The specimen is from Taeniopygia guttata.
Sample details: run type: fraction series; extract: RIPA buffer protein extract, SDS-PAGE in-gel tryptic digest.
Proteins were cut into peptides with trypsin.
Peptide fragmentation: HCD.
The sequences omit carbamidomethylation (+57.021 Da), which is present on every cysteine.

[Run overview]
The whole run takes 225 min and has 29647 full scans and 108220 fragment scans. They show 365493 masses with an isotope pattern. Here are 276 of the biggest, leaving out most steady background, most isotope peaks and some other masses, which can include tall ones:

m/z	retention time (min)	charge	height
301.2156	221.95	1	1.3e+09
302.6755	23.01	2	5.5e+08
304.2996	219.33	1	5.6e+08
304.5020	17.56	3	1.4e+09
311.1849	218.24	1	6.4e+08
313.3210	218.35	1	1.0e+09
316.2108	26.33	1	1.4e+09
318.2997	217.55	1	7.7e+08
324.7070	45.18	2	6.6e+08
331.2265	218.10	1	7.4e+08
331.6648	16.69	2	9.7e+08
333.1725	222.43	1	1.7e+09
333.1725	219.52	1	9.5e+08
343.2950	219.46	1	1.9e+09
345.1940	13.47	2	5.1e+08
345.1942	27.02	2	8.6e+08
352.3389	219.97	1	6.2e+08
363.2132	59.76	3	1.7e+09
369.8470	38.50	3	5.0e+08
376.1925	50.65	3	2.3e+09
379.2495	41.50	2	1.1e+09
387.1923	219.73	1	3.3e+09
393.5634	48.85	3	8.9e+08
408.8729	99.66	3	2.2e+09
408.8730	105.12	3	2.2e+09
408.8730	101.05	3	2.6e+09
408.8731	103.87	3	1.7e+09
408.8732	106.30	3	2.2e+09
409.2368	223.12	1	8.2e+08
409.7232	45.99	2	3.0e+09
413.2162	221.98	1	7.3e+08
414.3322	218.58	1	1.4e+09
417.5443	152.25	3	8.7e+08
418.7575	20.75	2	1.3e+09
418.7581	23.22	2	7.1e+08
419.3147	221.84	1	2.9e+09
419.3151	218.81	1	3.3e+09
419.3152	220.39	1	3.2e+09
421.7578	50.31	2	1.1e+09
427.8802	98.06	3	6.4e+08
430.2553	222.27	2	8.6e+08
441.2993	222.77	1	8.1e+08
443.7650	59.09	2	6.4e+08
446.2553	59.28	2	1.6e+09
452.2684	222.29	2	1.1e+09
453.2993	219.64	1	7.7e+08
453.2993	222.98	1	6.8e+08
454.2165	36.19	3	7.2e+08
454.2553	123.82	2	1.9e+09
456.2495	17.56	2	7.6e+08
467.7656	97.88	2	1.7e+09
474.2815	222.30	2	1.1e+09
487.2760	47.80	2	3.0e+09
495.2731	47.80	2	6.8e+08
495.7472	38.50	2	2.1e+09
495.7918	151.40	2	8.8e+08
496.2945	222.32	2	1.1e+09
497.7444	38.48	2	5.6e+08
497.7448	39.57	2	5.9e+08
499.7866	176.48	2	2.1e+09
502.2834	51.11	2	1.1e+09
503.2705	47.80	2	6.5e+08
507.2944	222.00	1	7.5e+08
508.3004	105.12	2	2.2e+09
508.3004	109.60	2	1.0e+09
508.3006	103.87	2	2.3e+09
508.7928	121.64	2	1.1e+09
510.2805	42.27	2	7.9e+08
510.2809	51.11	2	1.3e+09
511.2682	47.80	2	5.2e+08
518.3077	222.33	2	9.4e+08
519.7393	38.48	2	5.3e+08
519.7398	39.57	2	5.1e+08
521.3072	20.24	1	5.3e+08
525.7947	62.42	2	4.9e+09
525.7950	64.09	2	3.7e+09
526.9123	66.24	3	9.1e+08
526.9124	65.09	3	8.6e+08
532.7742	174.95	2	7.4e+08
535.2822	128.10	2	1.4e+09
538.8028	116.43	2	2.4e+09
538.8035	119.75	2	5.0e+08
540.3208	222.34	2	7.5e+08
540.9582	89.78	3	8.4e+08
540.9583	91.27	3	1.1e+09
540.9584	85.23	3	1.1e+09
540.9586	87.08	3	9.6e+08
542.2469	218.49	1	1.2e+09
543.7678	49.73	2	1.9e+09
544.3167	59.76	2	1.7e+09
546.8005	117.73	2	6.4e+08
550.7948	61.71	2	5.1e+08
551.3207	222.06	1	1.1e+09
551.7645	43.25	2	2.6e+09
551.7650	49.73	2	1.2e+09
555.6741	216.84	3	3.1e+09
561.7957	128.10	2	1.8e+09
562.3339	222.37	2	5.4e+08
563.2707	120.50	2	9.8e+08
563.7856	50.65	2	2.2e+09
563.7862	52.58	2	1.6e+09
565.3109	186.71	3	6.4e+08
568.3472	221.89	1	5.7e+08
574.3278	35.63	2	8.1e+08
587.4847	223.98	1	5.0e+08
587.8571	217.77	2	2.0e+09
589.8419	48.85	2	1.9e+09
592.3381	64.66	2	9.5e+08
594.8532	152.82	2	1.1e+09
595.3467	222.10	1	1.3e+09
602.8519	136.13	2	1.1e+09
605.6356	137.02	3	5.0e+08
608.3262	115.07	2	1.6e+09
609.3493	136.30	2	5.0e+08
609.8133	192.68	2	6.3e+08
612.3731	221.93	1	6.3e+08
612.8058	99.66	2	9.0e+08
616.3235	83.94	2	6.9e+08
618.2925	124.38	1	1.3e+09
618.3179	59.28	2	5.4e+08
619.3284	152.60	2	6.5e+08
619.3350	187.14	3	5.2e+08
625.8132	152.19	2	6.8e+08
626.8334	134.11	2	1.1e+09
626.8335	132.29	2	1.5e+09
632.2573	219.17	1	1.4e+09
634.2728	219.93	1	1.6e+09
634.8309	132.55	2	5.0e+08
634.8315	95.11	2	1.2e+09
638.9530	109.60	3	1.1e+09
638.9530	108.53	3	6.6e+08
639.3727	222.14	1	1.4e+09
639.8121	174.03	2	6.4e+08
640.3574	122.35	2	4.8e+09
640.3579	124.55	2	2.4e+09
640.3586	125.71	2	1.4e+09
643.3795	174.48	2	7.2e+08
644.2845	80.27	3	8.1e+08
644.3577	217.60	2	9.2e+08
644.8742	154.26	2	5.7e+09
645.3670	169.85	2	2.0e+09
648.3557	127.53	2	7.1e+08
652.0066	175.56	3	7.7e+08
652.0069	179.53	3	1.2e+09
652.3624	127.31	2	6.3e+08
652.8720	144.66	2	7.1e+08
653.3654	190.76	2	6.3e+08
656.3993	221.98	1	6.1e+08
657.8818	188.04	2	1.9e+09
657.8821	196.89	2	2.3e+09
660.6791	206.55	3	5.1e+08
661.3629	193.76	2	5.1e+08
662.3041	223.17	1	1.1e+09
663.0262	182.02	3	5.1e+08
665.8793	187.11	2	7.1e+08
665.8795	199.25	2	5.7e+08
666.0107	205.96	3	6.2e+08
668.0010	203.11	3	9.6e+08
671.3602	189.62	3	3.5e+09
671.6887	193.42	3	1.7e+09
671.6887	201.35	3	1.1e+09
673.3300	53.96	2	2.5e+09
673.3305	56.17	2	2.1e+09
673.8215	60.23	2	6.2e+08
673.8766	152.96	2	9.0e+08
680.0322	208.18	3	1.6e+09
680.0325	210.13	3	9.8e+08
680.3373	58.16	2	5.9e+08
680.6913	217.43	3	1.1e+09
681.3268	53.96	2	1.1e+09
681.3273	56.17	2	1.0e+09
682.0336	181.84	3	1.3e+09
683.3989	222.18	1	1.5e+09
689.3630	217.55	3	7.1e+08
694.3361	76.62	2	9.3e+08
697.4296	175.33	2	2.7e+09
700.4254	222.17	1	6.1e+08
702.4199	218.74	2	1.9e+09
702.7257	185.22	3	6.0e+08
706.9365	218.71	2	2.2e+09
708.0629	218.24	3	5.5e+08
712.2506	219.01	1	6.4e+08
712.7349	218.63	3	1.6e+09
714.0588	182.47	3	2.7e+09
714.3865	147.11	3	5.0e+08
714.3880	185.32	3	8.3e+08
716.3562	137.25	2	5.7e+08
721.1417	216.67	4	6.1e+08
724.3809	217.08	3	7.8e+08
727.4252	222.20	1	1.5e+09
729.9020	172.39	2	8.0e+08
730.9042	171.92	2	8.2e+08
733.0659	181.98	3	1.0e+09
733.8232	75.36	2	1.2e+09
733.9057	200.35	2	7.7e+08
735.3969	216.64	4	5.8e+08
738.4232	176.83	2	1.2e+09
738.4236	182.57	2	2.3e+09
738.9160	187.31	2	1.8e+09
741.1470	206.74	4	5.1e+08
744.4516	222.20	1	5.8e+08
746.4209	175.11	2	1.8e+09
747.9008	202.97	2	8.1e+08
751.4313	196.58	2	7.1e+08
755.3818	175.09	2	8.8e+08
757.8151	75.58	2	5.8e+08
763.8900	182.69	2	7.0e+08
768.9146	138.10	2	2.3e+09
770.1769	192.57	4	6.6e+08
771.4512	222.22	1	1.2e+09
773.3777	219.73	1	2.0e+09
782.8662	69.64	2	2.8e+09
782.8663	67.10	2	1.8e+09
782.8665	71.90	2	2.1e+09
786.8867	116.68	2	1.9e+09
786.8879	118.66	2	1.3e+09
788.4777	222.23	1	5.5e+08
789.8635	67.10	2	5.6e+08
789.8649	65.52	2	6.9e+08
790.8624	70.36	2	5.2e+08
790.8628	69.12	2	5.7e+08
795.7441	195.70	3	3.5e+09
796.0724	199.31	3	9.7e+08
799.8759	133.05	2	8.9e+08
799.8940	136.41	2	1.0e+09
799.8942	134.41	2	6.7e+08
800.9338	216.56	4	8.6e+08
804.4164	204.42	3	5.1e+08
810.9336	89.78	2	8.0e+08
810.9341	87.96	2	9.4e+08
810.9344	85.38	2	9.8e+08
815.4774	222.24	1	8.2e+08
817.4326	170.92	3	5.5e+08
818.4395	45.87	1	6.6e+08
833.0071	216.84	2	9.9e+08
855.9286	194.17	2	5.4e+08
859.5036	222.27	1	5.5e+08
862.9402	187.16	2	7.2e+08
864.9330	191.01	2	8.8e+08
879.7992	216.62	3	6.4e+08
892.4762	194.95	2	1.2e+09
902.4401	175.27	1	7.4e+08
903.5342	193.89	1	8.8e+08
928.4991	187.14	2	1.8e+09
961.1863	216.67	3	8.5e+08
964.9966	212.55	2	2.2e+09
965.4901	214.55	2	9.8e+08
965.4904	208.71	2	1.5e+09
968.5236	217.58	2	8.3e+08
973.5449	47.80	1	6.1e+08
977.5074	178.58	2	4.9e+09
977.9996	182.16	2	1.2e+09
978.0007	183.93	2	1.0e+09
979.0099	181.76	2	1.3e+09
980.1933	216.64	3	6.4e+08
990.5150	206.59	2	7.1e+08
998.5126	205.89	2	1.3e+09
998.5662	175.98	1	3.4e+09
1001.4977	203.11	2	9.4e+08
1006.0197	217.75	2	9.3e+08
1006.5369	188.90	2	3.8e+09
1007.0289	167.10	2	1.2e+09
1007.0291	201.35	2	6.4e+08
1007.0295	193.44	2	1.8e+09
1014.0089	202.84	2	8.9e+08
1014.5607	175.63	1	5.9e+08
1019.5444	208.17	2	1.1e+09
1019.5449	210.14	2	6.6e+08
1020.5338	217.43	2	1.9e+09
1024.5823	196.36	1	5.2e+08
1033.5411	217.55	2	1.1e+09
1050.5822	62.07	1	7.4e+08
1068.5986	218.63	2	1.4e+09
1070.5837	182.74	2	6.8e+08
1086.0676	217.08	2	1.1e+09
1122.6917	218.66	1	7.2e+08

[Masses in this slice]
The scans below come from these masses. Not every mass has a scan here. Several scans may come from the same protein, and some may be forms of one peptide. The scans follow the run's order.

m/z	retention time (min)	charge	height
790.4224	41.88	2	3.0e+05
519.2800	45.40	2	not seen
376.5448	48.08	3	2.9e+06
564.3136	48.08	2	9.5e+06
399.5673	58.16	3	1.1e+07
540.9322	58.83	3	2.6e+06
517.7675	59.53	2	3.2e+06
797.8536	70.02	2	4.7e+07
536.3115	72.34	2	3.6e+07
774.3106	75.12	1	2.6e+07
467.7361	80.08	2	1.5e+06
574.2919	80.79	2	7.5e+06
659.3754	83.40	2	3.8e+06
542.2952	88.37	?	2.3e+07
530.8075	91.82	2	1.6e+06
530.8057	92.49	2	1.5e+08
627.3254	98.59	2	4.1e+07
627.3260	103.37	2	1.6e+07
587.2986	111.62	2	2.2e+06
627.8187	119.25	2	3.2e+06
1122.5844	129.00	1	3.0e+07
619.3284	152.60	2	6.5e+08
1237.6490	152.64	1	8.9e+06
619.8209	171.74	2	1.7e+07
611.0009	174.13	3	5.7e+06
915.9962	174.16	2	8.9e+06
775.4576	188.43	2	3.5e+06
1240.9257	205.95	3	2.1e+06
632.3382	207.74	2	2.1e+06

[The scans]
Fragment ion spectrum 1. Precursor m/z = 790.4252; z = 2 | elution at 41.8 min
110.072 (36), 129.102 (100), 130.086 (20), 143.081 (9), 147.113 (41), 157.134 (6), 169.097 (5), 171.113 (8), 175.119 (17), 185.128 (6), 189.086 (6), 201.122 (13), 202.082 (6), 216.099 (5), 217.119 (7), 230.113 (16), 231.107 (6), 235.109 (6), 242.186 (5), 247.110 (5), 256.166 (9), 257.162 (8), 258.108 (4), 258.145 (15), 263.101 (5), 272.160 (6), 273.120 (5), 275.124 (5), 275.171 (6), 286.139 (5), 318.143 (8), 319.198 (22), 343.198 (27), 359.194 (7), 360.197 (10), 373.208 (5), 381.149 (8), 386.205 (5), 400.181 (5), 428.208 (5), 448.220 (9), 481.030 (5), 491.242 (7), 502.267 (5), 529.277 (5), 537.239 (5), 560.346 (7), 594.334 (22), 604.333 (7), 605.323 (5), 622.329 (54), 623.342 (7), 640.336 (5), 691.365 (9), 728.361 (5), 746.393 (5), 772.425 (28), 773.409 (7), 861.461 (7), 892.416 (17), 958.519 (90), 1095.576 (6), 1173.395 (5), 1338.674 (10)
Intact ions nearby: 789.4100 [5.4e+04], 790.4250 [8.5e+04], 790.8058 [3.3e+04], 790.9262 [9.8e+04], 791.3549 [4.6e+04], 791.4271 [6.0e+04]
Call: IKNEHPGLSIGDTAK
Probability correct: 99%
Competing matches: none found
Protein: High mobility group protein B2 (HMGB2, H0Z786)
Matched peaks:
m/z 110.072: H immonium
m/z 129.102: y1-H2O
m/z 130.086: y1-NH3
m/z 147.113: y1
m/z 201.122: y2-NH3
m/z 242.186: b2
m/z 258.145: int(GLS)
m/z 286.139: int(IGD)
m/z 319.198: y3
m/z 381.149: int(NEH)
m/z 491.242: y5
m/z 594.334: a5
m/z 604.333: y6
m/z 622.329: b5
m/z 691.365: y7
m/z 861.461: y9
m/z 958.519: y10
m/z 1095.576: y11
m/z 1338.674: y13

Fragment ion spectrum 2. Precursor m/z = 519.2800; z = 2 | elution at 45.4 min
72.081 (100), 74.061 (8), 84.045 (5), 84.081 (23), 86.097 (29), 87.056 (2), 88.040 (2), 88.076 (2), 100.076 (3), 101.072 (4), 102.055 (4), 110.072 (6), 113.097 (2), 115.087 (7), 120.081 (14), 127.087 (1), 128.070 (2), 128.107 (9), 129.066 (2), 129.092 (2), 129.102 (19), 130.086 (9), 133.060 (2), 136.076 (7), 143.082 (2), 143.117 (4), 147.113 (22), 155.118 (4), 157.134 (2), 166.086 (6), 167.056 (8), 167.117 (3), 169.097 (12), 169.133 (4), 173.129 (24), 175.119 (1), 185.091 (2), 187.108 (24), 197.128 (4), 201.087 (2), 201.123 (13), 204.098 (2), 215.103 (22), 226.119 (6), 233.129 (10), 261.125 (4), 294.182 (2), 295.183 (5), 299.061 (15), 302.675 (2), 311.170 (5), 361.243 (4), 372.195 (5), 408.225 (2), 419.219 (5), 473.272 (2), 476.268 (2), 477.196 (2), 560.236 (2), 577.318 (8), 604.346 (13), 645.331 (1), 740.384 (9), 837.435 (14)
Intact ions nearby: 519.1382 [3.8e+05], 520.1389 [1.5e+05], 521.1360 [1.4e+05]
Call: VTPYTDTLK
Probability correct: 99%
Competing matches: none found
Protein: Apolipoprotein A-I (APOA1, B5G356)
Matched peaks:
m/z 72.081: V immonium
m/z 74.061: T immonium
m/z 84.081: K-NH3 immonium
m/z 86.097: L/I immonium
m/z 88.040: D immonium
m/z 129.102: y1-H2O
m/z 130.086: y1-NH3
m/z 136.076: Y immonium
m/z 147.113: y1
m/z 173.129: a2
m/z 201.123: b2
m/z 233.129: int(PY-CO)
m/z 261.125: int(PY)
m/z 361.243: y3
m/z 419.219: y7²⁺
m/z 476.268: y4
m/z 477.196: int(PYTD)
m/z 577.318: y5
m/z 740.384: y6
m/z 837.435: y7

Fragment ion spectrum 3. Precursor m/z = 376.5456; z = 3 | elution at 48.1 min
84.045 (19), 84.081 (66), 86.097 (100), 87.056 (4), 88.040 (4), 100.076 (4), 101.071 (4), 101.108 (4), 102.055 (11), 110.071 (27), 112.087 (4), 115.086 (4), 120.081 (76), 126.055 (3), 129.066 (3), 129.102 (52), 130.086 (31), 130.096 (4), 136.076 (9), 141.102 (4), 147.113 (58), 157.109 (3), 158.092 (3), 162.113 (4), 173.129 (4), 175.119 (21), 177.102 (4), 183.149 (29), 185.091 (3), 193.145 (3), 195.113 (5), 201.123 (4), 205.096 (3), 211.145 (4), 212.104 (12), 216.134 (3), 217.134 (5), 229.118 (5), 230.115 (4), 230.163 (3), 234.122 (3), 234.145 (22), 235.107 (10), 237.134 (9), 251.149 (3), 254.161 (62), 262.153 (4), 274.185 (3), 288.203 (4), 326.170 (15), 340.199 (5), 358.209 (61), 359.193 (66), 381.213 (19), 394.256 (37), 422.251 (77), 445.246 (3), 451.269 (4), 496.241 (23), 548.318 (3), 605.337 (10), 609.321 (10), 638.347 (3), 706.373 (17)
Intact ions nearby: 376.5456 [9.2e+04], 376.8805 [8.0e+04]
Call: RPPAPIDFSK
Probability correct: 99%
Competing matches: none found
Protein: LRP chaperone MESD (MESD, A0A674GHE2)
Matched peaks:
m/z 84.081: K-NH3 immonium
m/z 86.097: L/I immonium
m/z 88.040: D immonium
m/z 101.108: K immonium
m/z 112.087: R-NH3 immonium
m/z 120.081: F immonium
m/z 129.102: y1-H2O
m/z 130.086: y1-NH3
m/z 147.113: y1
m/z 183.149: int(PI-CO)
m/z 195.113: int(PP)
m/z 201.123: int(ID-CO)
m/z 211.145: int(PI)
m/z 216.134: y2-H2O
m/z 229.118: int(ID)
m/z 234.145: y2
m/z 235.107: int(FS)
m/z 237.134: b2-NH3
m/z 251.149: b5-H2O²⁺
m/z 254.161: b2
m/z 326.170: int(PID)
m/z 381.213: y3
m/z 394.256: a4
m/z 422.251: b4
m/z 496.241: y4
m/z 609.321: y5
m/z 706.373: y6

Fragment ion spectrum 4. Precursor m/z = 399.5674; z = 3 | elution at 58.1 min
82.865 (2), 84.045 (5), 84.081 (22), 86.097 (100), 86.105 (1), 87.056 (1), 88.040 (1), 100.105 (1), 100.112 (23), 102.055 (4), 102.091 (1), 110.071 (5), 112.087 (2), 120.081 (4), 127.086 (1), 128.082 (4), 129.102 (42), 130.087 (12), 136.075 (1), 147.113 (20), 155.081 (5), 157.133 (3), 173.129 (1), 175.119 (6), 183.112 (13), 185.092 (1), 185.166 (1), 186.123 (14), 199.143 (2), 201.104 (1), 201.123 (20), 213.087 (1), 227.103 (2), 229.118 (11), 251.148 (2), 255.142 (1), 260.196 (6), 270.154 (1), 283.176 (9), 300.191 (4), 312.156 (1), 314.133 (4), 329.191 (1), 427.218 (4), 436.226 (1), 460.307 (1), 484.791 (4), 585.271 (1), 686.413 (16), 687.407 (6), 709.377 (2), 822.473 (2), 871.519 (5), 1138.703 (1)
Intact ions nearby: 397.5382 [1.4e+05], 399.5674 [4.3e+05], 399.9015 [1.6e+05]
Call: IDPGKPESILK
Probability correct: 99%
Competing matches: none found
Protein: LRP chaperone MESD (MESD, A0A674GHE2)
Matched peaks:
m/z 84.045: E-H2O immonium
m/z 84.081: K-NH3 immonium
m/z 86.097: L/I immonium
m/z 88.040: D immonium
m/z 102.055: E immonium
m/z 127.086: int(PG-CO)
m/z 129.102: y1-H2O
m/z 130.087: y1-NH3
m/z 147.113: y1
m/z 155.081: int(PG)
m/z 185.092: int(DP-CO)
m/z 186.123: int(GK)
m/z 201.123: a2
m/z 213.087: int(DP)
m/z 227.103: int(PE)
m/z 229.118: b2
m/z 260.196: y2
m/z 283.176: int(PGK)
m/z 314.133: int(PES)
m/z 427.218: int(PESI)
m/z 460.307: y4
m/z 484.791: y9²⁺
m/z 686.413: y6
m/z 871.519: y8

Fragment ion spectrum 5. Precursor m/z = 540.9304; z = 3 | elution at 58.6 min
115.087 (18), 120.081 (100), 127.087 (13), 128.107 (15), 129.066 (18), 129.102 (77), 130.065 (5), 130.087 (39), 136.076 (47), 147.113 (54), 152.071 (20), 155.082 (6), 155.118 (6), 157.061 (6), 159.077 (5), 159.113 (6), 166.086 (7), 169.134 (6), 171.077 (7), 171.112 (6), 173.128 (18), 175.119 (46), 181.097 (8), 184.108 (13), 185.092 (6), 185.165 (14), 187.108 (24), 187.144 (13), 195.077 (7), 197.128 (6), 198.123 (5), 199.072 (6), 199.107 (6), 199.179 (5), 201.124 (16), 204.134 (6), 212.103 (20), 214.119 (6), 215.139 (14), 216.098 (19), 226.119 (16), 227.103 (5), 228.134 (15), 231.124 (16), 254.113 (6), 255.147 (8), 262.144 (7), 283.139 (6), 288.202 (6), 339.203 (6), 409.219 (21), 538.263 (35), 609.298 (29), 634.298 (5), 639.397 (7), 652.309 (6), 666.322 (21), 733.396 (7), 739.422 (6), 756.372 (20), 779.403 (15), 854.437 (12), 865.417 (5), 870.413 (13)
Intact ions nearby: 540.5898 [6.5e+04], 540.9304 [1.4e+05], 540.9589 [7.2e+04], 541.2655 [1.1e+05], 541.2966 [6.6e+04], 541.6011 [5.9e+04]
Call: KHPDSSVNFAEFSR
Probability correct: 99%
Competing matches: none found
Protein: High mobility group protein B2 (HMGB2, H0Z786)
Matched peaks:
m/z 120.081: F immonium
m/z 175.119: y1
m/z 283.139: b5²⁺
m/z 409.219: y3
m/z 538.263: y4
m/z 609.298: y5
m/z 634.298: b6-H2O
m/z 652.309: b6
m/z 756.372: y6
m/z 865.417: b8
m/z 870.413: y7

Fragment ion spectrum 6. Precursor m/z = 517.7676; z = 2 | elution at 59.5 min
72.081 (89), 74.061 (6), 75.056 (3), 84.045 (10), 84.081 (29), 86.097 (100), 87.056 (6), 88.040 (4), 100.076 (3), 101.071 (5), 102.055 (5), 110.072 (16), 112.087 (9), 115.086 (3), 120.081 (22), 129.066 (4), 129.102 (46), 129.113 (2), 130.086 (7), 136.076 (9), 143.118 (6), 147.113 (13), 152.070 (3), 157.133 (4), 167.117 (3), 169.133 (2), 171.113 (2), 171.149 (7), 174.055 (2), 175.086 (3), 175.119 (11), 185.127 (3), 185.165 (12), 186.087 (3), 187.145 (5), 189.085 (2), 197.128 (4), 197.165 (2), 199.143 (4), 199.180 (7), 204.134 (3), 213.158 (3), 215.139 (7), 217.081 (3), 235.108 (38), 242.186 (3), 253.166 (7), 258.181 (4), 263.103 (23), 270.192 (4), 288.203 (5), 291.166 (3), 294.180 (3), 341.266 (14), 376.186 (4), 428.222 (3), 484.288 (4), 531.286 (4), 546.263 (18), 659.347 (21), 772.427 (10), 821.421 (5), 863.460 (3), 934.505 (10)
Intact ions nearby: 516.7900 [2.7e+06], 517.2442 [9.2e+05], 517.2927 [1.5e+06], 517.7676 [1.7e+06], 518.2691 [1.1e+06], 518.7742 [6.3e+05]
Call: DFLINQER
Probability correct: 98%
Competing matches: none found
Protein: LRP chaperone MESD (MESD, A0A674GHE2)
Matched peaks:
m/z 84.045: E-H2O immonium
m/z 86.097: L/I immonium
m/z 87.056: N immonium
m/z 88.040: a1
m/z 101.071: Q immonium
m/z 102.055: E immonium
m/z 112.087: R-NH3 immonium
m/z 120.081: F immonium
m/z 129.113: R immonium
m/z 175.119: y1
m/z 235.108: a2
m/z 263.103: b2
m/z 376.186: b3
m/z 546.263: y4
m/z 659.347: y5
m/z 772.427: y6

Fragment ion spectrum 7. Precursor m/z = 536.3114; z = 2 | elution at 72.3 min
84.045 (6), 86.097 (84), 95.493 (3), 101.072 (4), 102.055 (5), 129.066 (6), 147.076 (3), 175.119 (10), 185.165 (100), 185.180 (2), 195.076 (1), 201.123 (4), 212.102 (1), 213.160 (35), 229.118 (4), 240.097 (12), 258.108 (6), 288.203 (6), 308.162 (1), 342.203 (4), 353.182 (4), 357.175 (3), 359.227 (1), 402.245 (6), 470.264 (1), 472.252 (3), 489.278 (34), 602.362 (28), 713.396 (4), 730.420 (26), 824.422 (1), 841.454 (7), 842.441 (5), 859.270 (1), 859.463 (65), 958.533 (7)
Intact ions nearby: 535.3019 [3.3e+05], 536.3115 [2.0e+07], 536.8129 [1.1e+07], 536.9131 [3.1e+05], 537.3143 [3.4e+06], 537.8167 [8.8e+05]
Call: LVEQLSNLR
Probability correct: 99%
Competing matches: none found
Protein: Apolipoprotein A-I (APOA1, B5G356)
Matched peaks:
m/z 84.045: E-H2O immonium
m/z 86.097: L/I immonium
m/z 101.072: Q immonium
m/z 102.055: E immonium
m/z 175.119: y1
m/z 185.165: a2
m/z 201.123: int(LS)
m/z 213.160: b2
m/z 229.118: int(VE)
m/z 240.097: int(EQ-H2O)
m/z 258.108: int(EQ)
m/z 288.203: y2
m/z 342.203: b3
m/z 357.175: int(VEQ)
m/z 402.245: y3
m/z 470.264: b4
m/z 472.252: y4-NH3
m/z 489.278: y4
m/z 602.362: y5
m/z 713.396: y6-NH3
m/z 730.420: y6
m/z 841.454: y7-H2O
m/z 842.441: y7-NH3
m/z 859.463: y7
m/z 958.533: y8

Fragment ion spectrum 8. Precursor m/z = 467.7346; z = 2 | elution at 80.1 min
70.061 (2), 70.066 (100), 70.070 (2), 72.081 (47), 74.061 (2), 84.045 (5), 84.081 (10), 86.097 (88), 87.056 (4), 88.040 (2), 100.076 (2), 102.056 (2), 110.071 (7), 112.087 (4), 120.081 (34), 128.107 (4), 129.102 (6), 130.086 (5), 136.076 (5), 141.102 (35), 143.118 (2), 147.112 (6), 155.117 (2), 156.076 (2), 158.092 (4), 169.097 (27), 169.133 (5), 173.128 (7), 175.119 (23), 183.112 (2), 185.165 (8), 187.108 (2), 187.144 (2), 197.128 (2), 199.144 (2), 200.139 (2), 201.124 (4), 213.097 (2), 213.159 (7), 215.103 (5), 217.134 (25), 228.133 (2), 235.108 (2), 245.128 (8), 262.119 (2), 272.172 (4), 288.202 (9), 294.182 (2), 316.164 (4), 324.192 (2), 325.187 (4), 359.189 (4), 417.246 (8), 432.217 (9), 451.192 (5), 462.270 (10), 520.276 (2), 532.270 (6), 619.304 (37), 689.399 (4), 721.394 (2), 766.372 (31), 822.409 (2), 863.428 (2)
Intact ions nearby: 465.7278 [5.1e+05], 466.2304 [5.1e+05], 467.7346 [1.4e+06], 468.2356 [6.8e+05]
Call: APFSDELR
Probability correct: 99%
Competing matches: none found
Protein: Apolipoprotein A-I (APOA1, B5G356)
Matched peaks:
m/z 70.066: P immonium
m/z 84.045: E-H2O immonium
m/z 86.097: L/I immonium
m/z 88.040: D immonium
m/z 102.056: E immonium
m/z 112.087: R-NH3 immonium
m/z 120.081: F immonium
m/z 141.102: a2
m/z 158.092: y1-NH3
m/z 169.097: b2
m/z 175.119: y1
m/z 217.134: int(PF-CO)
m/z 235.108: int(FS)
m/z 245.128: int(PF)
m/z 288.202: y2
m/z 316.164: b3
m/z 417.246: y3
m/z 432.217: y7²⁺
m/z 532.270: y4
m/z 619.304: y5
m/z 766.372: y6
m/z 863.428: y7

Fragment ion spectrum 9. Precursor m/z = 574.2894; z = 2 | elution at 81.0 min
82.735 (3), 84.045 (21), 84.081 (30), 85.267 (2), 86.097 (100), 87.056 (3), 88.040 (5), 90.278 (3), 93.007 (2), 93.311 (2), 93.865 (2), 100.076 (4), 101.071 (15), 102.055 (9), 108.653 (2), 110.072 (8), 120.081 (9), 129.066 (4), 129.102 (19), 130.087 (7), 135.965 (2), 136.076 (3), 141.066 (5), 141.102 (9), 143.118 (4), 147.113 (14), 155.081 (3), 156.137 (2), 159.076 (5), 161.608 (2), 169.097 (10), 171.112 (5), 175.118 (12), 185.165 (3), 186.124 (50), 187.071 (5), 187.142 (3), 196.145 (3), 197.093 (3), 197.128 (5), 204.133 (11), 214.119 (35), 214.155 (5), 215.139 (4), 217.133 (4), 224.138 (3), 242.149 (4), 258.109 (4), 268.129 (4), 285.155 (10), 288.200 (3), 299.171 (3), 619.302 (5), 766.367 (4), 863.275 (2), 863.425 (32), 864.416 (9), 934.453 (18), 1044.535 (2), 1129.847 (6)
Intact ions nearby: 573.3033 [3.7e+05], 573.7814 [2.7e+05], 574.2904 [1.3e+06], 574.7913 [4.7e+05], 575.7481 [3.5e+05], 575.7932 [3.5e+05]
Relative to scan 8, this peptide measures about 213.11 Da heavier. Recurring here: that scan's y1, y2, y5, y6 and y7.
Call: NVAPFSDELR
Probability correct: 99%
Competing matches: none found
Protein: Apolipoprotein A-I (APOA1, B5G356)
Matched peaks:
m/z 84.045: E-H2O immonium
m/z 86.097: L/I immonium
m/z 87.056: a1
m/z 88.040: D immonium
m/z 102.055: E immonium
m/z 120.081: F immonium
m/z 141.102: int(AP-CO)
m/z 143.118: int(VA-CO)
m/z 169.097: int(AP)
m/z 171.112: int(VA)
m/z 175.118: y1
m/z 186.124: a2
m/z 197.093: b2-NH3
m/z 214.119: b2
m/z 268.129: b3-NH3
m/z 285.155: b3
m/z 288.200: y2
m/z 619.302: y5
m/z 766.367: y6
m/z 863.425: y7
m/z 934.453: y8

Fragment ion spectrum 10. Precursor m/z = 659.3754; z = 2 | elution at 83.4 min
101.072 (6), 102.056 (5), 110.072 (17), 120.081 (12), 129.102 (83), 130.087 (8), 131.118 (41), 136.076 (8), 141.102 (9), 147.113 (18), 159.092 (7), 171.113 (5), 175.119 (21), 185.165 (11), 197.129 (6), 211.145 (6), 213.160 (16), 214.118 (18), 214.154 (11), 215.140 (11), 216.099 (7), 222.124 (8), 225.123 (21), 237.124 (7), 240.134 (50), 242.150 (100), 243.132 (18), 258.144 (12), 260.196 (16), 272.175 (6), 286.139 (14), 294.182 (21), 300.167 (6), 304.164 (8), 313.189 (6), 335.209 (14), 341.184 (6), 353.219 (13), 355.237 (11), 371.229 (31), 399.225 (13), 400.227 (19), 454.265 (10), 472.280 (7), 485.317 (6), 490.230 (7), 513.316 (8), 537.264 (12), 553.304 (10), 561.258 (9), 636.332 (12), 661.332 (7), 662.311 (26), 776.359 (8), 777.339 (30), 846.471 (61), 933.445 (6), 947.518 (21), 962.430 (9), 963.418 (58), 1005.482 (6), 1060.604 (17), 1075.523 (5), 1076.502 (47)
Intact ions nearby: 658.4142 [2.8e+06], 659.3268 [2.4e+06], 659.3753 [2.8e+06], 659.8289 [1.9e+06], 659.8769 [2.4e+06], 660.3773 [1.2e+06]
Call: EKLTPLVQDFK
Probability correct: 99%
Competing matches: none found
Protein: Apolipoprotein A-I (APOA1, B5G356)
Matched peaks:
m/z 101.072: Q immonium
m/z 102.056: a1
m/z 120.081: F immonium
m/z 129.102: y1-H2O
m/z 130.087: y1-NH3
m/z 147.113: y1
m/z 240.134: b2-H2O
m/z 258.144: b2
m/z 294.182: y2
m/z 353.219: b3-H2O
m/z 371.229: b3
m/z 454.265: b4-H2O
m/z 472.280: b4
m/z 490.230: int(VQDF)
m/z 537.264: y4
m/z 636.332: y5
m/z 846.471: y7
m/z 947.518: y8
m/z 1060.604: y9

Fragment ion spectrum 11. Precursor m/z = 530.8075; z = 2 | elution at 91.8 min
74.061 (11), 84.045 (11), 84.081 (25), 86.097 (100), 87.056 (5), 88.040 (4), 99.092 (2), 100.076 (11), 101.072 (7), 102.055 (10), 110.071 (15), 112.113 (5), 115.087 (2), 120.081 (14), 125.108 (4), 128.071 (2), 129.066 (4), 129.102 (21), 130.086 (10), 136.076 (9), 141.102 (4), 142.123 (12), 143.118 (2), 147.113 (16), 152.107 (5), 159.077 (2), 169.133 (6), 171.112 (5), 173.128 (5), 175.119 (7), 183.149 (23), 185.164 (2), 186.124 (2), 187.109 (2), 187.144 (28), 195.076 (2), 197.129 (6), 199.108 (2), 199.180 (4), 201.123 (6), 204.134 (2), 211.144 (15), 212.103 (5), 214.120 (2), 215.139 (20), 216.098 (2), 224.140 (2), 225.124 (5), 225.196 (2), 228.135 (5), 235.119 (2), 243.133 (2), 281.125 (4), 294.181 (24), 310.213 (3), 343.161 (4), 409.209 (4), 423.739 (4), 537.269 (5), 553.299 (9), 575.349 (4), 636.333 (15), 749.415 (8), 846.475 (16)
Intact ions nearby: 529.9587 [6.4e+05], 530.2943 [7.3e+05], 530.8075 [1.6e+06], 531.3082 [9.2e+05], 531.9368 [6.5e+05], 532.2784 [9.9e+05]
Relative to scan 10, the neutral mass is about 257.14 Da lighter. Shared peaks include that scan's y1, y2, y4, y5 and y7. Moved by the same mass: that scan's b4 to 215.139 (b2 here).
Call: LTPLVQDFK
Probability correct: 99%
Competing matches: none found
Protein: Apolipoprotein A-I (APOA1, B5G356)
Matched peaks:
m/z 74.061: T immonium
m/z 84.045: Q-NH3 immonium
m/z 84.081: K-NH3 immonium
m/z 86.097: L/I immonium
m/z 88.040: D immonium
m/z 101.072: Q immonium
m/z 120.081: F immonium
m/z 129.102: y1-H2O
m/z 130.086: y1-NH3
m/z 147.113: y1
m/z 171.112: int(TP-CO)
m/z 183.149: int(PL-CO)
m/z 187.144: a2
m/z 197.129: b2-H2O
m/z 199.108: int(TP)
m/z 211.144: int(PL)
m/z 215.139: b2
m/z 228.135: int(VQ)
m/z 294.181: y2
m/z 310.213: int(PLV)
m/z 343.161: int(VQD)
m/z 409.209: y3
m/z 423.739: y7²⁺
m/z 537.269: y4
m/z 553.299: int(PLVQD)
m/z 636.333: y5
m/z 749.415: y6
m/z 846.475: y7

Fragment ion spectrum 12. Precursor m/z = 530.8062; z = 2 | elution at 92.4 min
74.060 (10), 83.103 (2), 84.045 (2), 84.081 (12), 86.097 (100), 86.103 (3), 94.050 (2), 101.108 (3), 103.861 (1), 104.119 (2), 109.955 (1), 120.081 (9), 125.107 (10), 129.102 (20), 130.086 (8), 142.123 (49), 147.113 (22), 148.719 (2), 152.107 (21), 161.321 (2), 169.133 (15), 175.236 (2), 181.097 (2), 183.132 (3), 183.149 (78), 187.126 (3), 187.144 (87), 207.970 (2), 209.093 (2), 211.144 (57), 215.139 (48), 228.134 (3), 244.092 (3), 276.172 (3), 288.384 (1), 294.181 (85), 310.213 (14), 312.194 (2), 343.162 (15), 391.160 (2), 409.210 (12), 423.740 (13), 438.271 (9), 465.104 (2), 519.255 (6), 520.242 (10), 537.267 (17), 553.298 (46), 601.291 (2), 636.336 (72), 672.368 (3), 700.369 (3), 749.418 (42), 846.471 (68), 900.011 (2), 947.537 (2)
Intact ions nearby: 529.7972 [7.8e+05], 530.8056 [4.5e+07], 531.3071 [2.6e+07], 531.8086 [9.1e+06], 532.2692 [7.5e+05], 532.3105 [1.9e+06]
The same precursor as scan 11. The peaks in common include that scan's y1, y2, y3, y4, y5, y6, y7 and y7²⁺.
Call: LTPLVQDFK
Probability correct: 99%
Competing matches: none found
Protein: Apolipoprotein A-I (APOA1, B5G356)
Matched peaks:
m/z 74.060: T immonium
m/z 84.045: Q-NH3 immonium
m/z 84.081: K-NH3 immonium
m/z 86.097: L/I immonium
m/z 101.108: K immonium
m/z 120.081: F immonium
m/z 129.102: y1-H2O
m/z 130.086: y1-NH3
m/z 147.113: y1
m/z 183.149: int(PL-CO)
m/z 187.144: a2
m/z 211.144: int(PL)
m/z 215.139: b2
m/z 228.134: int(VQ)
m/z 244.092: int(QD)
m/z 276.172: y2-H2O
m/z 294.181: y2
m/z 310.213: int(PLV)
m/z 312.194: b3
m/z 343.162: int(VQD)
m/z 391.160: int(QDF)
m/z 409.210: y3
m/z 423.740: y7²⁺
m/z 438.271: int(PLVQ)
m/z 519.255: y4-H2O
m/z 520.242: y4-NH3
m/z 537.267: y4
m/z 553.298: int(PLVQD)
m/z 636.336: y5
m/z 700.369: int(PLVQDF)
m/z 749.418: y6
m/z 846.471: y7

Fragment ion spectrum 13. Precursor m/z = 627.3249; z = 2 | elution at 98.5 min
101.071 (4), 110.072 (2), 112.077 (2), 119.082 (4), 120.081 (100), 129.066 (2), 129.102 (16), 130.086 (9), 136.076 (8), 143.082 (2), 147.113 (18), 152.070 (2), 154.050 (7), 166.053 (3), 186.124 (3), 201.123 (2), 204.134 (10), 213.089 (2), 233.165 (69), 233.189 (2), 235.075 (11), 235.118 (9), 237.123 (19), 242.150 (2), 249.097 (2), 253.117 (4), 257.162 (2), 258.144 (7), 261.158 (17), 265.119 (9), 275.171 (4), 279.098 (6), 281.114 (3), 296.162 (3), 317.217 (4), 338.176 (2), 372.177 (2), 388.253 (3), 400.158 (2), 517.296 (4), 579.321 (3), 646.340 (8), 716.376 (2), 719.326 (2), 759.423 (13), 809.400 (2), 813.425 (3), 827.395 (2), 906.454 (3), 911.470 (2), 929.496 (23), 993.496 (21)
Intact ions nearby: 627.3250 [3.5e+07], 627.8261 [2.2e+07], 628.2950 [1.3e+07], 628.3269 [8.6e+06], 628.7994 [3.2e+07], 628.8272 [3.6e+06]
Call: FLSM[Oxidation]LEELQK
Probability correct: 99%
Competing matches: none found
Protein: Apolipoprotein A-I (APOA1, B5G356)
Matched peaks:
m/z 101.071: Q immonium
m/z 120.081: F immonium
m/z 129.102: y1-H2O
m/z 130.086: y1-NH3
m/z 147.113: y1
m/z 201.123: int(LS)
m/z 233.165: a2
m/z 235.075: int(SM[Oxidation])
m/z 242.150: int(LQ)
m/z 257.162: y2-H2O
m/z 258.144: y2-NH3
m/z 261.158: b2
m/z 275.171: y2
m/z 372.177: int(LEE)
m/z 388.253: y3
m/z 517.296: y4
m/z 646.340: y5
m/z 759.423: y6
m/z 906.454: y7
m/z 929.496: y8-CH4SO
m/z 993.496: y8

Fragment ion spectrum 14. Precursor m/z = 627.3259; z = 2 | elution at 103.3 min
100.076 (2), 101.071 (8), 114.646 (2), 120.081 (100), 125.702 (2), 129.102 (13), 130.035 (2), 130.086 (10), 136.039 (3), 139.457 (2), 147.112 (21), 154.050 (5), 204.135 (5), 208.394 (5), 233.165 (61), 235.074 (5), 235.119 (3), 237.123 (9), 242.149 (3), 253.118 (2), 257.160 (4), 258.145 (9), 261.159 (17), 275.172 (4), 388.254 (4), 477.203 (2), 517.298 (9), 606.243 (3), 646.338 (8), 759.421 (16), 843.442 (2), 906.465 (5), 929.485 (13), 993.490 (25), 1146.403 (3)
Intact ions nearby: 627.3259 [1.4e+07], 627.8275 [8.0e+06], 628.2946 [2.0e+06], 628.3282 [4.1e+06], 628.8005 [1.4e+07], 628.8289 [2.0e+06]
Same precursor as scan 13, but 5 min later. The peaks in common include scan 13's y1, y2, y3, y4, y5, y6, y7 and y8.
Call: FLSM[Oxidation]LEELQK
Probability correct: 99%
Competing matches: none found
Protein: Apolipoprotein A-I (APOA1, B5G356)
Matched peaks:
m/z 101.071: Q immonium
m/z 120.081: F immonium
m/z 129.102: y1-H2O
m/z 130.086: y1-NH3
m/z 147.112: y1
m/z 233.165: a2
m/z 235.074: int(SM[Oxidation])
m/z 242.149: int(LQ)
m/z 257.160: y2-H2O
m/z 258.145: y2-NH3
m/z 261.159: b2
m/z 275.172: y2
m/z 388.254: y3
m/z 477.203: int(SM[Oxidation]LE)
m/z 517.298: y4
m/z 646.338: y5
m/z 759.421: y6
m/z 906.465: y7
m/z 929.485: y8-CH4SO
m/z 993.490: y8

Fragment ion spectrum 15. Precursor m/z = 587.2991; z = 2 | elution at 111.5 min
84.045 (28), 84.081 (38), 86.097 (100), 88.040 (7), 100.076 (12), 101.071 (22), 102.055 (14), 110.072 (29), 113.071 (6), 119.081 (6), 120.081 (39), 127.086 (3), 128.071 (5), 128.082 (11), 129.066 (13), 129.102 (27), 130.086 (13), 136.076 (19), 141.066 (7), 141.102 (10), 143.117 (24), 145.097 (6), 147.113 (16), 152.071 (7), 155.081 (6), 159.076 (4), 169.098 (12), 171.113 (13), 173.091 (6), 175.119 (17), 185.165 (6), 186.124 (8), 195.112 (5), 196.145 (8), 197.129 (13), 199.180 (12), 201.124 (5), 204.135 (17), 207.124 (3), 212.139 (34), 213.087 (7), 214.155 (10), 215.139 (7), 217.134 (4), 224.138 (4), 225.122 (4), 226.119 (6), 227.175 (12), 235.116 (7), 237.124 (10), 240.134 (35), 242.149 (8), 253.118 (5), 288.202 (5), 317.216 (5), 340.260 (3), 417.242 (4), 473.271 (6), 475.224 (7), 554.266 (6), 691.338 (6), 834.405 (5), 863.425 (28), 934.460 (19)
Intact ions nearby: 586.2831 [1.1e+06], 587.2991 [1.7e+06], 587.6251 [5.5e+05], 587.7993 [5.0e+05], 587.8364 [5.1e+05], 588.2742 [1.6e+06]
Relative to scan 9, this peptide measures about 26.02 Da heavier. Shared peaks include scan 9's y1, y2, y7 and y8. Moved by the same mass: that scan's b2 to 240.134.
Call: [Delta:H(2)C(2)]-NVAPFSDELR
Probability correct: 80%
Competing matches: anything else, 20%
Protein: Apolipoprotein A-I (APOA1, B5G356), if the peptide is right
Matched peaks:
m/z 84.045: E-H2O immonium
m/z 86.097: L/I immonium
m/z 88.040: D immonium
m/z 102.055: E immonium
m/z 113.071: a1
m/z 120.081: F immonium
m/z 141.066: b1
m/z 175.119: y1
m/z 212.139: a2
m/z 240.134: b2
m/z 288.202: y2
m/z 417.242: y3
m/z 863.425: y7
m/z 934.460: y8

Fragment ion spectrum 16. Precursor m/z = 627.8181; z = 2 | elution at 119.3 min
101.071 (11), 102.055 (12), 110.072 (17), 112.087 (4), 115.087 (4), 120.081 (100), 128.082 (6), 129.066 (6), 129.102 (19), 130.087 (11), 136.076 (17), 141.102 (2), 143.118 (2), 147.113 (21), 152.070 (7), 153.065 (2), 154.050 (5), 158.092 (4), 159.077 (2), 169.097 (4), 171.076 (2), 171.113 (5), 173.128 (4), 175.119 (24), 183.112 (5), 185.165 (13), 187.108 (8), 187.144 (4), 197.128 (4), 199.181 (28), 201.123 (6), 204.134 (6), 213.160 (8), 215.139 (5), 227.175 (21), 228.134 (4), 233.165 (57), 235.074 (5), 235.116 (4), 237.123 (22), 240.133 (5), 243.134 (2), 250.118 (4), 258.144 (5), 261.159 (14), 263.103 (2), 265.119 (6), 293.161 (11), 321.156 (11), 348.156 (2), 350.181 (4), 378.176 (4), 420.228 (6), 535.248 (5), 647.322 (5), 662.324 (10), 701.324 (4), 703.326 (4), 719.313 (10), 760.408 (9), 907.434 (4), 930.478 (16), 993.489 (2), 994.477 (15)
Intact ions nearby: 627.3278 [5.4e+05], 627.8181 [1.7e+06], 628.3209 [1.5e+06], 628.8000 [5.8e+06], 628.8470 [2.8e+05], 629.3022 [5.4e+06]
Compared with scan 14, this peptide measures about 0.98 Da heavier. The peaks in common include scan 14's b2 and y1. Shifted by that mass: scan 14's y5 to 647.322, y6 to 760.408, y7 to 907.434, y8 to 994.477.
Call: FLSM[Oxidation]LEELQ[Deamidated]K
Probability correct: 95%
Competing matches: none found
Protein: Apolipoprotein A-I (APOA1, B5G356)
Matched peaks:
m/z 102.055: E immonium
m/z 120.081: F immonium
m/z 129.102: y1-H2O
m/z 130.087: y1-NH3
m/z 147.113: y1
m/z 233.165: a2
m/z 258.144: y2-H2O
m/z 261.159: b2
m/z 348.156: int(LSM[Oxidation])
m/z 647.322: y5
m/z 760.408: y6
m/z 907.434: y7
m/z 930.478: y8-CH4SO
m/z 994.477: y8

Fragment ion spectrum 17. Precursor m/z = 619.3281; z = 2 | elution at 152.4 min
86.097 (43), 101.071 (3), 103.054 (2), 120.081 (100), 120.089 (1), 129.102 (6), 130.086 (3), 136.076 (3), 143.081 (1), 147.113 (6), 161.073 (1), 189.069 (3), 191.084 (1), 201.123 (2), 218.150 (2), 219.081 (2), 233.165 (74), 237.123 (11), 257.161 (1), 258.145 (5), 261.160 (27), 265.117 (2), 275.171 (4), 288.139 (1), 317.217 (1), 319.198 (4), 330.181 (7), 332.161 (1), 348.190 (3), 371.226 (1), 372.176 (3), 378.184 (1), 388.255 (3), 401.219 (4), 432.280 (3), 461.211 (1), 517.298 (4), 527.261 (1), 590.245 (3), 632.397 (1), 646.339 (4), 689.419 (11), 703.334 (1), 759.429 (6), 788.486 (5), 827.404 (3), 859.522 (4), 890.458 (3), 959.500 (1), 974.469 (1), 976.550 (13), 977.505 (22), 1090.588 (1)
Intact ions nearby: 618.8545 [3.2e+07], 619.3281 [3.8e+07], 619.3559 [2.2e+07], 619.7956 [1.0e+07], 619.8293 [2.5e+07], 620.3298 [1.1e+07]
Compared with scan 13, this peptide measures about 15.99 Da lighter. The peaks in common include scan 13's b2, y1, y2, y3, y4, y5 and y6. Shifted by that mass: that scan's y7 to 890.458, y8 to 977.505.
Call: FLSMLEELQK
Probability correct: 99%
Competing matches: none found
Protein: Apolipoprotein A-I (APOA1, B5G356)
Matched peaks:
m/z 86.097: L/I immonium
m/z 101.071: Q immonium
m/z 120.081: F immonium
m/z 129.102: y1-H2O
m/z 130.086: y1-NH3
m/z 147.113: y1
m/z 191.084: int(SM-CO)
m/z 201.123: int(LS)
m/z 219.081: int(SM)
m/z 233.165: a2
m/z 257.161: y2-H2O
m/z 258.145: y2-NH3
m/z 261.160: b2
m/z 275.171: y2
m/z 330.181: b3-H2O
m/z 332.161: int(LSM)
m/z 348.190: b3
m/z 371.226: y3-NH3
m/z 372.176: int(LEE)
m/z 388.255: y3
m/z 517.298: y4
m/z 646.339: y5
m/z 759.429: y6
m/z 890.458: y7
m/z 959.500: y8-H2O
m/z 977.505: y8
m/z 1090.588: y9

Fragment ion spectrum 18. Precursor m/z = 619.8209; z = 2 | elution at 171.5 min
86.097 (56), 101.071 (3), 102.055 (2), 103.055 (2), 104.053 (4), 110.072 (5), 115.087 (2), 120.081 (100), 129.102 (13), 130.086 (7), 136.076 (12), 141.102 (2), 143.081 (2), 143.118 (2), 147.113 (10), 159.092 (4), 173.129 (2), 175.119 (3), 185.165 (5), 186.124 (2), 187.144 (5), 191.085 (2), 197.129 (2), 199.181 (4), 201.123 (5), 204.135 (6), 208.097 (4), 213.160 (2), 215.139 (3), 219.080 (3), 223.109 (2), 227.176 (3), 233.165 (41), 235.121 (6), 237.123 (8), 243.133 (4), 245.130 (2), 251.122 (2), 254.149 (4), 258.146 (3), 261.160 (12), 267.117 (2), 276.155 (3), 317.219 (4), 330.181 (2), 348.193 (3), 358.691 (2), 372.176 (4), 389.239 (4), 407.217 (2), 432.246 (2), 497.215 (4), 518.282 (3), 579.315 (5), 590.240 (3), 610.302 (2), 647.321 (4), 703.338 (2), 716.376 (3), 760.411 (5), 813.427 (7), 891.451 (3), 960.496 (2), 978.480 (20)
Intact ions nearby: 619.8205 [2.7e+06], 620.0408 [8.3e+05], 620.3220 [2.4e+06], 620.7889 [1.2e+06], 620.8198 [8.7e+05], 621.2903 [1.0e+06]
Compared with scan 17, the neutral mass is about 0.99 Da heavier. The peaks in common include that scan's b2, b3 and y1. Moved by the same mass: scan 17's y2 to 276.155, y3 to 389.239, y4 to 518.282, y5 to 647.321, y6 to 760.411.
Call: FLSMLEELQ[Deamidated]K
Probability correct: 99%
Competing matches: none found
Protein: Apolipoprotein A-I (APOA1, B5G356)
Matched peaks:
m/z 86.097: L/I immonium
m/z 102.055: E immonium
m/z 104.053: M immonium
m/z 120.081: F immonium
m/z 129.102: y1-H2O
m/z 130.086: y1-NH3
m/z 147.113: y1
m/z 173.129: int(LS-CO)
m/z 191.085: int(SM-CO)
m/z 201.123: int(LS)
m/z 215.139: int(LE-CO)
m/z 219.080: int(SM)
m/z 233.165: a2
m/z 243.133: int(LE)
m/z 245.130: int(ML)
m/z 258.146: y2-H2O
m/z 261.160: b2
m/z 276.155: y2
m/z 330.181: b3-H2O
m/z 348.193: b3
m/z 372.176: int(LEE)
m/z 389.239: y3
m/z 518.282: y4
m/z 647.321: y5
m/z 760.411: y6
m/z 891.451: y7
m/z 978.480: y8

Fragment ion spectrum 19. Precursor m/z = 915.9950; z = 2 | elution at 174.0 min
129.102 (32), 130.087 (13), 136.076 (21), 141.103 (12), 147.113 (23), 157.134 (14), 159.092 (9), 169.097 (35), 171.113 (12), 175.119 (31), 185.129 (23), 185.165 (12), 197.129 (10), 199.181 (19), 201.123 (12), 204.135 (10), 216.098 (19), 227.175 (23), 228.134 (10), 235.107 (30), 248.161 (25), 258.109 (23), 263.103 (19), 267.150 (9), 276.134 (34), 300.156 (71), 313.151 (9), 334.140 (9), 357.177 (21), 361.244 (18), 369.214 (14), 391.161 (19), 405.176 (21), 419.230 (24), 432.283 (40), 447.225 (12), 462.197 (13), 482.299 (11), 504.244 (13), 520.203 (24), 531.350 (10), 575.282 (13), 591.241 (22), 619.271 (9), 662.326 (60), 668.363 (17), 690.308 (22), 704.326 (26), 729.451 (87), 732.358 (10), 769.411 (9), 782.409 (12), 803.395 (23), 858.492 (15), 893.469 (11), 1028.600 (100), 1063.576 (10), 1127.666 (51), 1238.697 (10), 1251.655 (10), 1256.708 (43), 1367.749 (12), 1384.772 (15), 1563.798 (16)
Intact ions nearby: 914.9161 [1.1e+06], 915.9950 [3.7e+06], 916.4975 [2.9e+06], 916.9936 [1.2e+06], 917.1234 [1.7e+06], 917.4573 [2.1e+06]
Call: IADFQEVLGEPTVALTK
Probability correct: 99%
Competing matches: none found
Protein: TBC1 domain family member 13 (TBC1D13, H0Z172)
Matched peaks:
m/z 129.102: y1-H2O
m/z 130.087: y1-NH3
m/z 147.113: y1
m/z 157.134: a2
m/z 171.113: int(LG)
m/z 185.129: b2
m/z 201.123: int(TV)
m/z 235.107: int(DF-CO)
m/z 248.161: y2
m/z 258.109: int(QE)
m/z 263.103: int(DF)
m/z 276.134: int(FQ)
m/z 300.156: b3
m/z 334.140: int(ADF)
m/z 357.177: int(QEV)
m/z 361.244: y3
m/z 369.214: int(PTVA)
m/z 391.161: int(DFQ)
m/z 405.176: int(FQE)
m/z 419.230: a4
m/z 432.283: y4
m/z 447.225: b4
m/z 462.197: int(ADFQ)
m/z 482.299: int(PTVAL)
m/z 504.244: int(FQEV)
m/z 520.203: int(DFQE)
m/z 531.350: y5
m/z 575.282: b5
m/z 704.326: b6
m/z 729.451: y7
m/z 803.395: b7
m/z 858.492: y8
m/z 1028.600: y10
m/z 1127.666: y11
m/z 1238.697: y12-H2O
m/z 1256.708: y12
m/z 1367.749: y13-NH3
m/z 1384.772: y13

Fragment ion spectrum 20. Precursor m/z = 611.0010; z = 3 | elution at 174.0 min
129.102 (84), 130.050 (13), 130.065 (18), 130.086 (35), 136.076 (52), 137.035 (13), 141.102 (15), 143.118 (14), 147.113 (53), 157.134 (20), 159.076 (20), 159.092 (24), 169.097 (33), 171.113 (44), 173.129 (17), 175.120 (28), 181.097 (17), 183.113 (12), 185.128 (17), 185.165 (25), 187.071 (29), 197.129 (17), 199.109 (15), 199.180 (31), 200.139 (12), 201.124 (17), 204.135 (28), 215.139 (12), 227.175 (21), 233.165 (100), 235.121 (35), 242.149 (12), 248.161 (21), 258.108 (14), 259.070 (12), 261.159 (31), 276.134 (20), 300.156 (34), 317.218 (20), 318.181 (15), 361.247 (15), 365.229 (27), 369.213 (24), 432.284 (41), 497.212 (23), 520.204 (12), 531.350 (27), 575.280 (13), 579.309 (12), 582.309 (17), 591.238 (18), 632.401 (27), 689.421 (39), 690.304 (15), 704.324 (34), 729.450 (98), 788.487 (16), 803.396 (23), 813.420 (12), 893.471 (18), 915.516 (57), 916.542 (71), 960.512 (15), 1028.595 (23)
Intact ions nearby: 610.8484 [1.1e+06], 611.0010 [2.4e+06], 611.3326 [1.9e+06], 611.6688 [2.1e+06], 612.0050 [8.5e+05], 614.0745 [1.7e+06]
The same neutral mass as scan 19, at another charge and at about the same time. Recurring here: scan 19's b7, y1, y2, y3, y4, y5, y7 and y10.
Call: IADFQEVLGEPTVALTK
Probability correct: 99%
Competing matches: none found
Protein: TBC1 domain family member 13 (TBC1D13, H0Z172)
Matched peaks:
m/z 129.102: y1-H2O
m/z 130.086: y1-NH3
m/z 147.113: y1
m/z 157.134: a2
m/z 185.128: b2
m/z 248.161: y2
m/z 300.156: b3
m/z 361.247: y3
m/z 365.229: y7²⁺
m/z 369.213: int(PTVA)
m/z 432.284: y4
m/z 520.204: int(DFQE)
m/z 531.350: y5
m/z 575.280: b5
m/z 632.401: y6
m/z 704.324: b6
m/z 729.450: y7
m/z 803.396: b7
m/z 915.516: y9
m/z 1028.595: y10

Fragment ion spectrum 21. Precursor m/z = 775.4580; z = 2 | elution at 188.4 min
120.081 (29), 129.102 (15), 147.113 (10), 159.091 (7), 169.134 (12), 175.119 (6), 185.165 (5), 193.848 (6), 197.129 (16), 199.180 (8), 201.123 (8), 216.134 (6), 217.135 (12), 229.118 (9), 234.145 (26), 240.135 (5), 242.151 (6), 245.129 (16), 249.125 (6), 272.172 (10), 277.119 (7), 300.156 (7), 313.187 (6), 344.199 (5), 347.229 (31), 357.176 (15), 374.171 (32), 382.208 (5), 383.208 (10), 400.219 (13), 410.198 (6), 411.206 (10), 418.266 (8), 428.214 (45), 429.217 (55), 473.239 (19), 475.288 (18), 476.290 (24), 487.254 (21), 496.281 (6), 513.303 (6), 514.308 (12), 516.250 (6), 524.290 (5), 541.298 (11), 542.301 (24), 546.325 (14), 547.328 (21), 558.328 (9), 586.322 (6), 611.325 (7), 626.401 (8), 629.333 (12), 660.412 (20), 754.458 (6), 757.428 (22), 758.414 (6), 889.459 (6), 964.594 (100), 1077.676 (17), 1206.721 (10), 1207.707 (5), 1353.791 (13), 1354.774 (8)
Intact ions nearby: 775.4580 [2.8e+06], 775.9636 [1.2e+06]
Call: VPFELPLQAGLIPR
Probability correct: 99%
Competing matches: none found
Protein: Galectin (LGALS3, H0ZS69)
Matched peaks:
m/z 120.081: F immonium
m/z 169.134: a2
m/z 175.119: y1
m/z 197.129: b2
m/z 242.151: int(AGL)
m/z 272.172: y2
m/z 313.187: int(LQA)
m/z 344.199: b3
m/z 374.171: int(PFE)
m/z 473.239: b4
m/z 487.254: int(PFEL)
m/z 558.328: a5
m/z 586.322: b5
m/z 626.401: y6
m/z 754.458: y7
m/z 964.594: y9
m/z 1077.676: y10
m/z 1206.721: y11
m/z 1353.791: y12

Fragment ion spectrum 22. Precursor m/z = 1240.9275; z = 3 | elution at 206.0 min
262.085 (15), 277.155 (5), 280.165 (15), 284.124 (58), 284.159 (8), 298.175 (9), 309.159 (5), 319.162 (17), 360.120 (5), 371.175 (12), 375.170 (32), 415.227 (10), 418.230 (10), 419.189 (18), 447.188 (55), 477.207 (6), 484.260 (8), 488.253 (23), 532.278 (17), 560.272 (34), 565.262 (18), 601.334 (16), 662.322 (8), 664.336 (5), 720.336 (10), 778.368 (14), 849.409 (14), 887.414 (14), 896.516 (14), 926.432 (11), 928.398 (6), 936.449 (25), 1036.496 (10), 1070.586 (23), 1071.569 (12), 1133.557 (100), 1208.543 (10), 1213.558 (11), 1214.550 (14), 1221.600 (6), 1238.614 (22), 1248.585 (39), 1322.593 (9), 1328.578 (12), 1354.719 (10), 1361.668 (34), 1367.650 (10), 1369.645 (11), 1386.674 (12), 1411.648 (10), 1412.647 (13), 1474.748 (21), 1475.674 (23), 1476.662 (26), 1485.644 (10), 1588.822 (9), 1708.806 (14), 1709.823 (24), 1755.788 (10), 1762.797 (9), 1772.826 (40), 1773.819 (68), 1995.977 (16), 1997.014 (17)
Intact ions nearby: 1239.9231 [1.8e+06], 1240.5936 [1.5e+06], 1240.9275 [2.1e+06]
Call: LYPDM[Oxidation]AFFQ[Deamidated]RPTDYPCLLILDPQNEFETLR at M+1
Probability correct: 45%
Competing matches: LYPDM[Oxidation]AFFQRPTDYPCLLILDPQNEFETLR at M+2, 15%; anything else, 40%
Deamidation and a 13C precursor both add about 1 Da.
Protein: TBC1 domain family member 13 (TBC1D13, H0Z172), if the peptide is right
Matched peaks (first sequence):
m/z 277.155: b2
m/z 1036.496: y8
m/z 1133.557: y9
m/z 1248.585: y10
m/z 1361.668: y11
m/z 1474.748: y12

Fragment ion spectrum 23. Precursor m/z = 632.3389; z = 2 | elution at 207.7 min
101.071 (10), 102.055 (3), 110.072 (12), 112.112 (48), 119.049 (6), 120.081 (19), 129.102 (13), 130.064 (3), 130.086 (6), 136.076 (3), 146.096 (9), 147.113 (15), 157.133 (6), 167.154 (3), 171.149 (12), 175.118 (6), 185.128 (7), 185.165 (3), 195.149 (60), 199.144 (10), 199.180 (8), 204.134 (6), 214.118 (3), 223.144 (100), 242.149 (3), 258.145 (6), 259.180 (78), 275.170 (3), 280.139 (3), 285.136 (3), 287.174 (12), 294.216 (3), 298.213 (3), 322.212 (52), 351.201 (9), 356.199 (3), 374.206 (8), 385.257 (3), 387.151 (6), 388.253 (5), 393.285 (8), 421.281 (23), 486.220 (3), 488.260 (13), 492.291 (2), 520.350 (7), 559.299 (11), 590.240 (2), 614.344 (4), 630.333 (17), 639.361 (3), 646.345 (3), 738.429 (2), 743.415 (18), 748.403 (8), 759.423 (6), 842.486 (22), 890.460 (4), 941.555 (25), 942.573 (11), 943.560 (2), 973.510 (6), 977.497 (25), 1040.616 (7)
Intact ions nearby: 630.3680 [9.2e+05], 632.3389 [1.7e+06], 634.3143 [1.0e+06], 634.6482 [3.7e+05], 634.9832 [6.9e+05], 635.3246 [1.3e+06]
Relative to scan 17, the neutral mass is about 26.02 Da heavier. Shared peaks include that scan's y1, y2, y3, y5, y6, y7 and y8. Moved by the same mass: that scan's b2 to 287.174, b3 to 374.206.
Call: [Delta:H(2)C(2)]-FLSMLEELQK
Probability correct: 70%
Competing matches: anything else, 30%
Protein: Apolipoprotein A-I (APOA1, B5G356), if the peptide is right
Matched peaks:
m/z 101.071: Q immonium
m/z 102.055: E immonium
m/z 120.081: F immonium
m/z 129.102: y1-H2O
m/z 130.086: y1-NH3
m/z 146.096: a1
m/z 147.113: y1
m/z 258.145: y2-NH3
m/z 259.180: a2
m/z 275.170: y2
m/z 287.174: b2
m/z 356.199: b3-H2O
m/z 374.206: b3
m/z 388.253: y3
m/z 646.345: y5
m/z 759.423: y6
m/z 890.460: y7
m/z 977.497: y8

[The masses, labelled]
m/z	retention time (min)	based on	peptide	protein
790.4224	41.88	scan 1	IKNEHPGLSIGDTAK	HMGB2
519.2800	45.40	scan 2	VTPYTDTLK	APOA1
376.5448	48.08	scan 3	RPPAPIDFSK	MESD
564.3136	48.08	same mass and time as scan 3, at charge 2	RPPAPIDFSK	MESD
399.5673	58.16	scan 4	IDPGKPESILK	MESD
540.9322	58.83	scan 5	KHPDSSVNFAEFSR	HMGB2
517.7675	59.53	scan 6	DFLINQER	MESD
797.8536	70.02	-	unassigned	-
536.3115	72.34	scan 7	LVEQLSNLR	APOA1
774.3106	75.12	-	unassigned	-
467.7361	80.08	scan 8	APFSDELR	APOA1
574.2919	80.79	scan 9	NVAPFSDELR	APOA1
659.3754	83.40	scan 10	EKLTPLVQDFK	APOA1
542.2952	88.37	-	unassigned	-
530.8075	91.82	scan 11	LTPLVQDFK	APOA1
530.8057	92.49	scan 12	LTPLVQDFK	APOA1
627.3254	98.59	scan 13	FLSM[Oxidation]LEELQK	APOA1
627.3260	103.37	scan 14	FLSM[Oxidation]LEELQK	APOA1
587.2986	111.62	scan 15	[Delta:H(2)C(2)]-NVAPFSDELR (uncertain)	APOA1, if the peptide is right
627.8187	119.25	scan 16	FLSM[Oxidation]LEELQ[Deamidated]K	APOA1
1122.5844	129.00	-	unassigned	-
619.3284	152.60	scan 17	FLSMLEELQK	APOA1
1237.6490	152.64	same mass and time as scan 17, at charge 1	FLSMLEELQK	APOA1
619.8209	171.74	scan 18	FLSMLEELQ[Deamidated]K	APOA1
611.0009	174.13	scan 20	IADFQEVLGEPTVALTK	TBC1D13
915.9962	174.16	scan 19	IADFQEVLGEPTVALTK	TBC1D13
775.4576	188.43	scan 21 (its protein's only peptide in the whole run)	VPFELPLQAGLIPR	LGALS3 (rests on one peptide)
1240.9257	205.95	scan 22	LYPDM[Oxidation]AFFQ[Deamidated]RPTDYPCLLILDPQNEFETLR at M+1 (only a guess)	TBC1D13, if the peptide is right
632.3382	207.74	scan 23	[Delta:H(2)C(2)]-FLSMLEELQK (uncertain)	APOA1, if the peptide is right

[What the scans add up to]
- Scans 1 and 5: 2 peptides of High mobility group protein B2 (HMGB2, H0Z786). These scans cover residues 30-43 and 113-127 of its 208 residues.
- Scans 2, 7, 8, 9, 10, 11, 12, 13, 14, 16, 17 and 18: 7 peptides of Apolipoprotein A-I (APOA1, B5G356). These scans cover residues 185-194, 219-238, 241-249 and 252-261 of its 264 residues. Scans 15 and 23 may belong here too.
- Scans 3, 4 and 6: 3 peptides of LRP chaperone MESD (MESD, A0A674GHE2). These scans cover residues 70-90 and 156-163 of its 220 residues.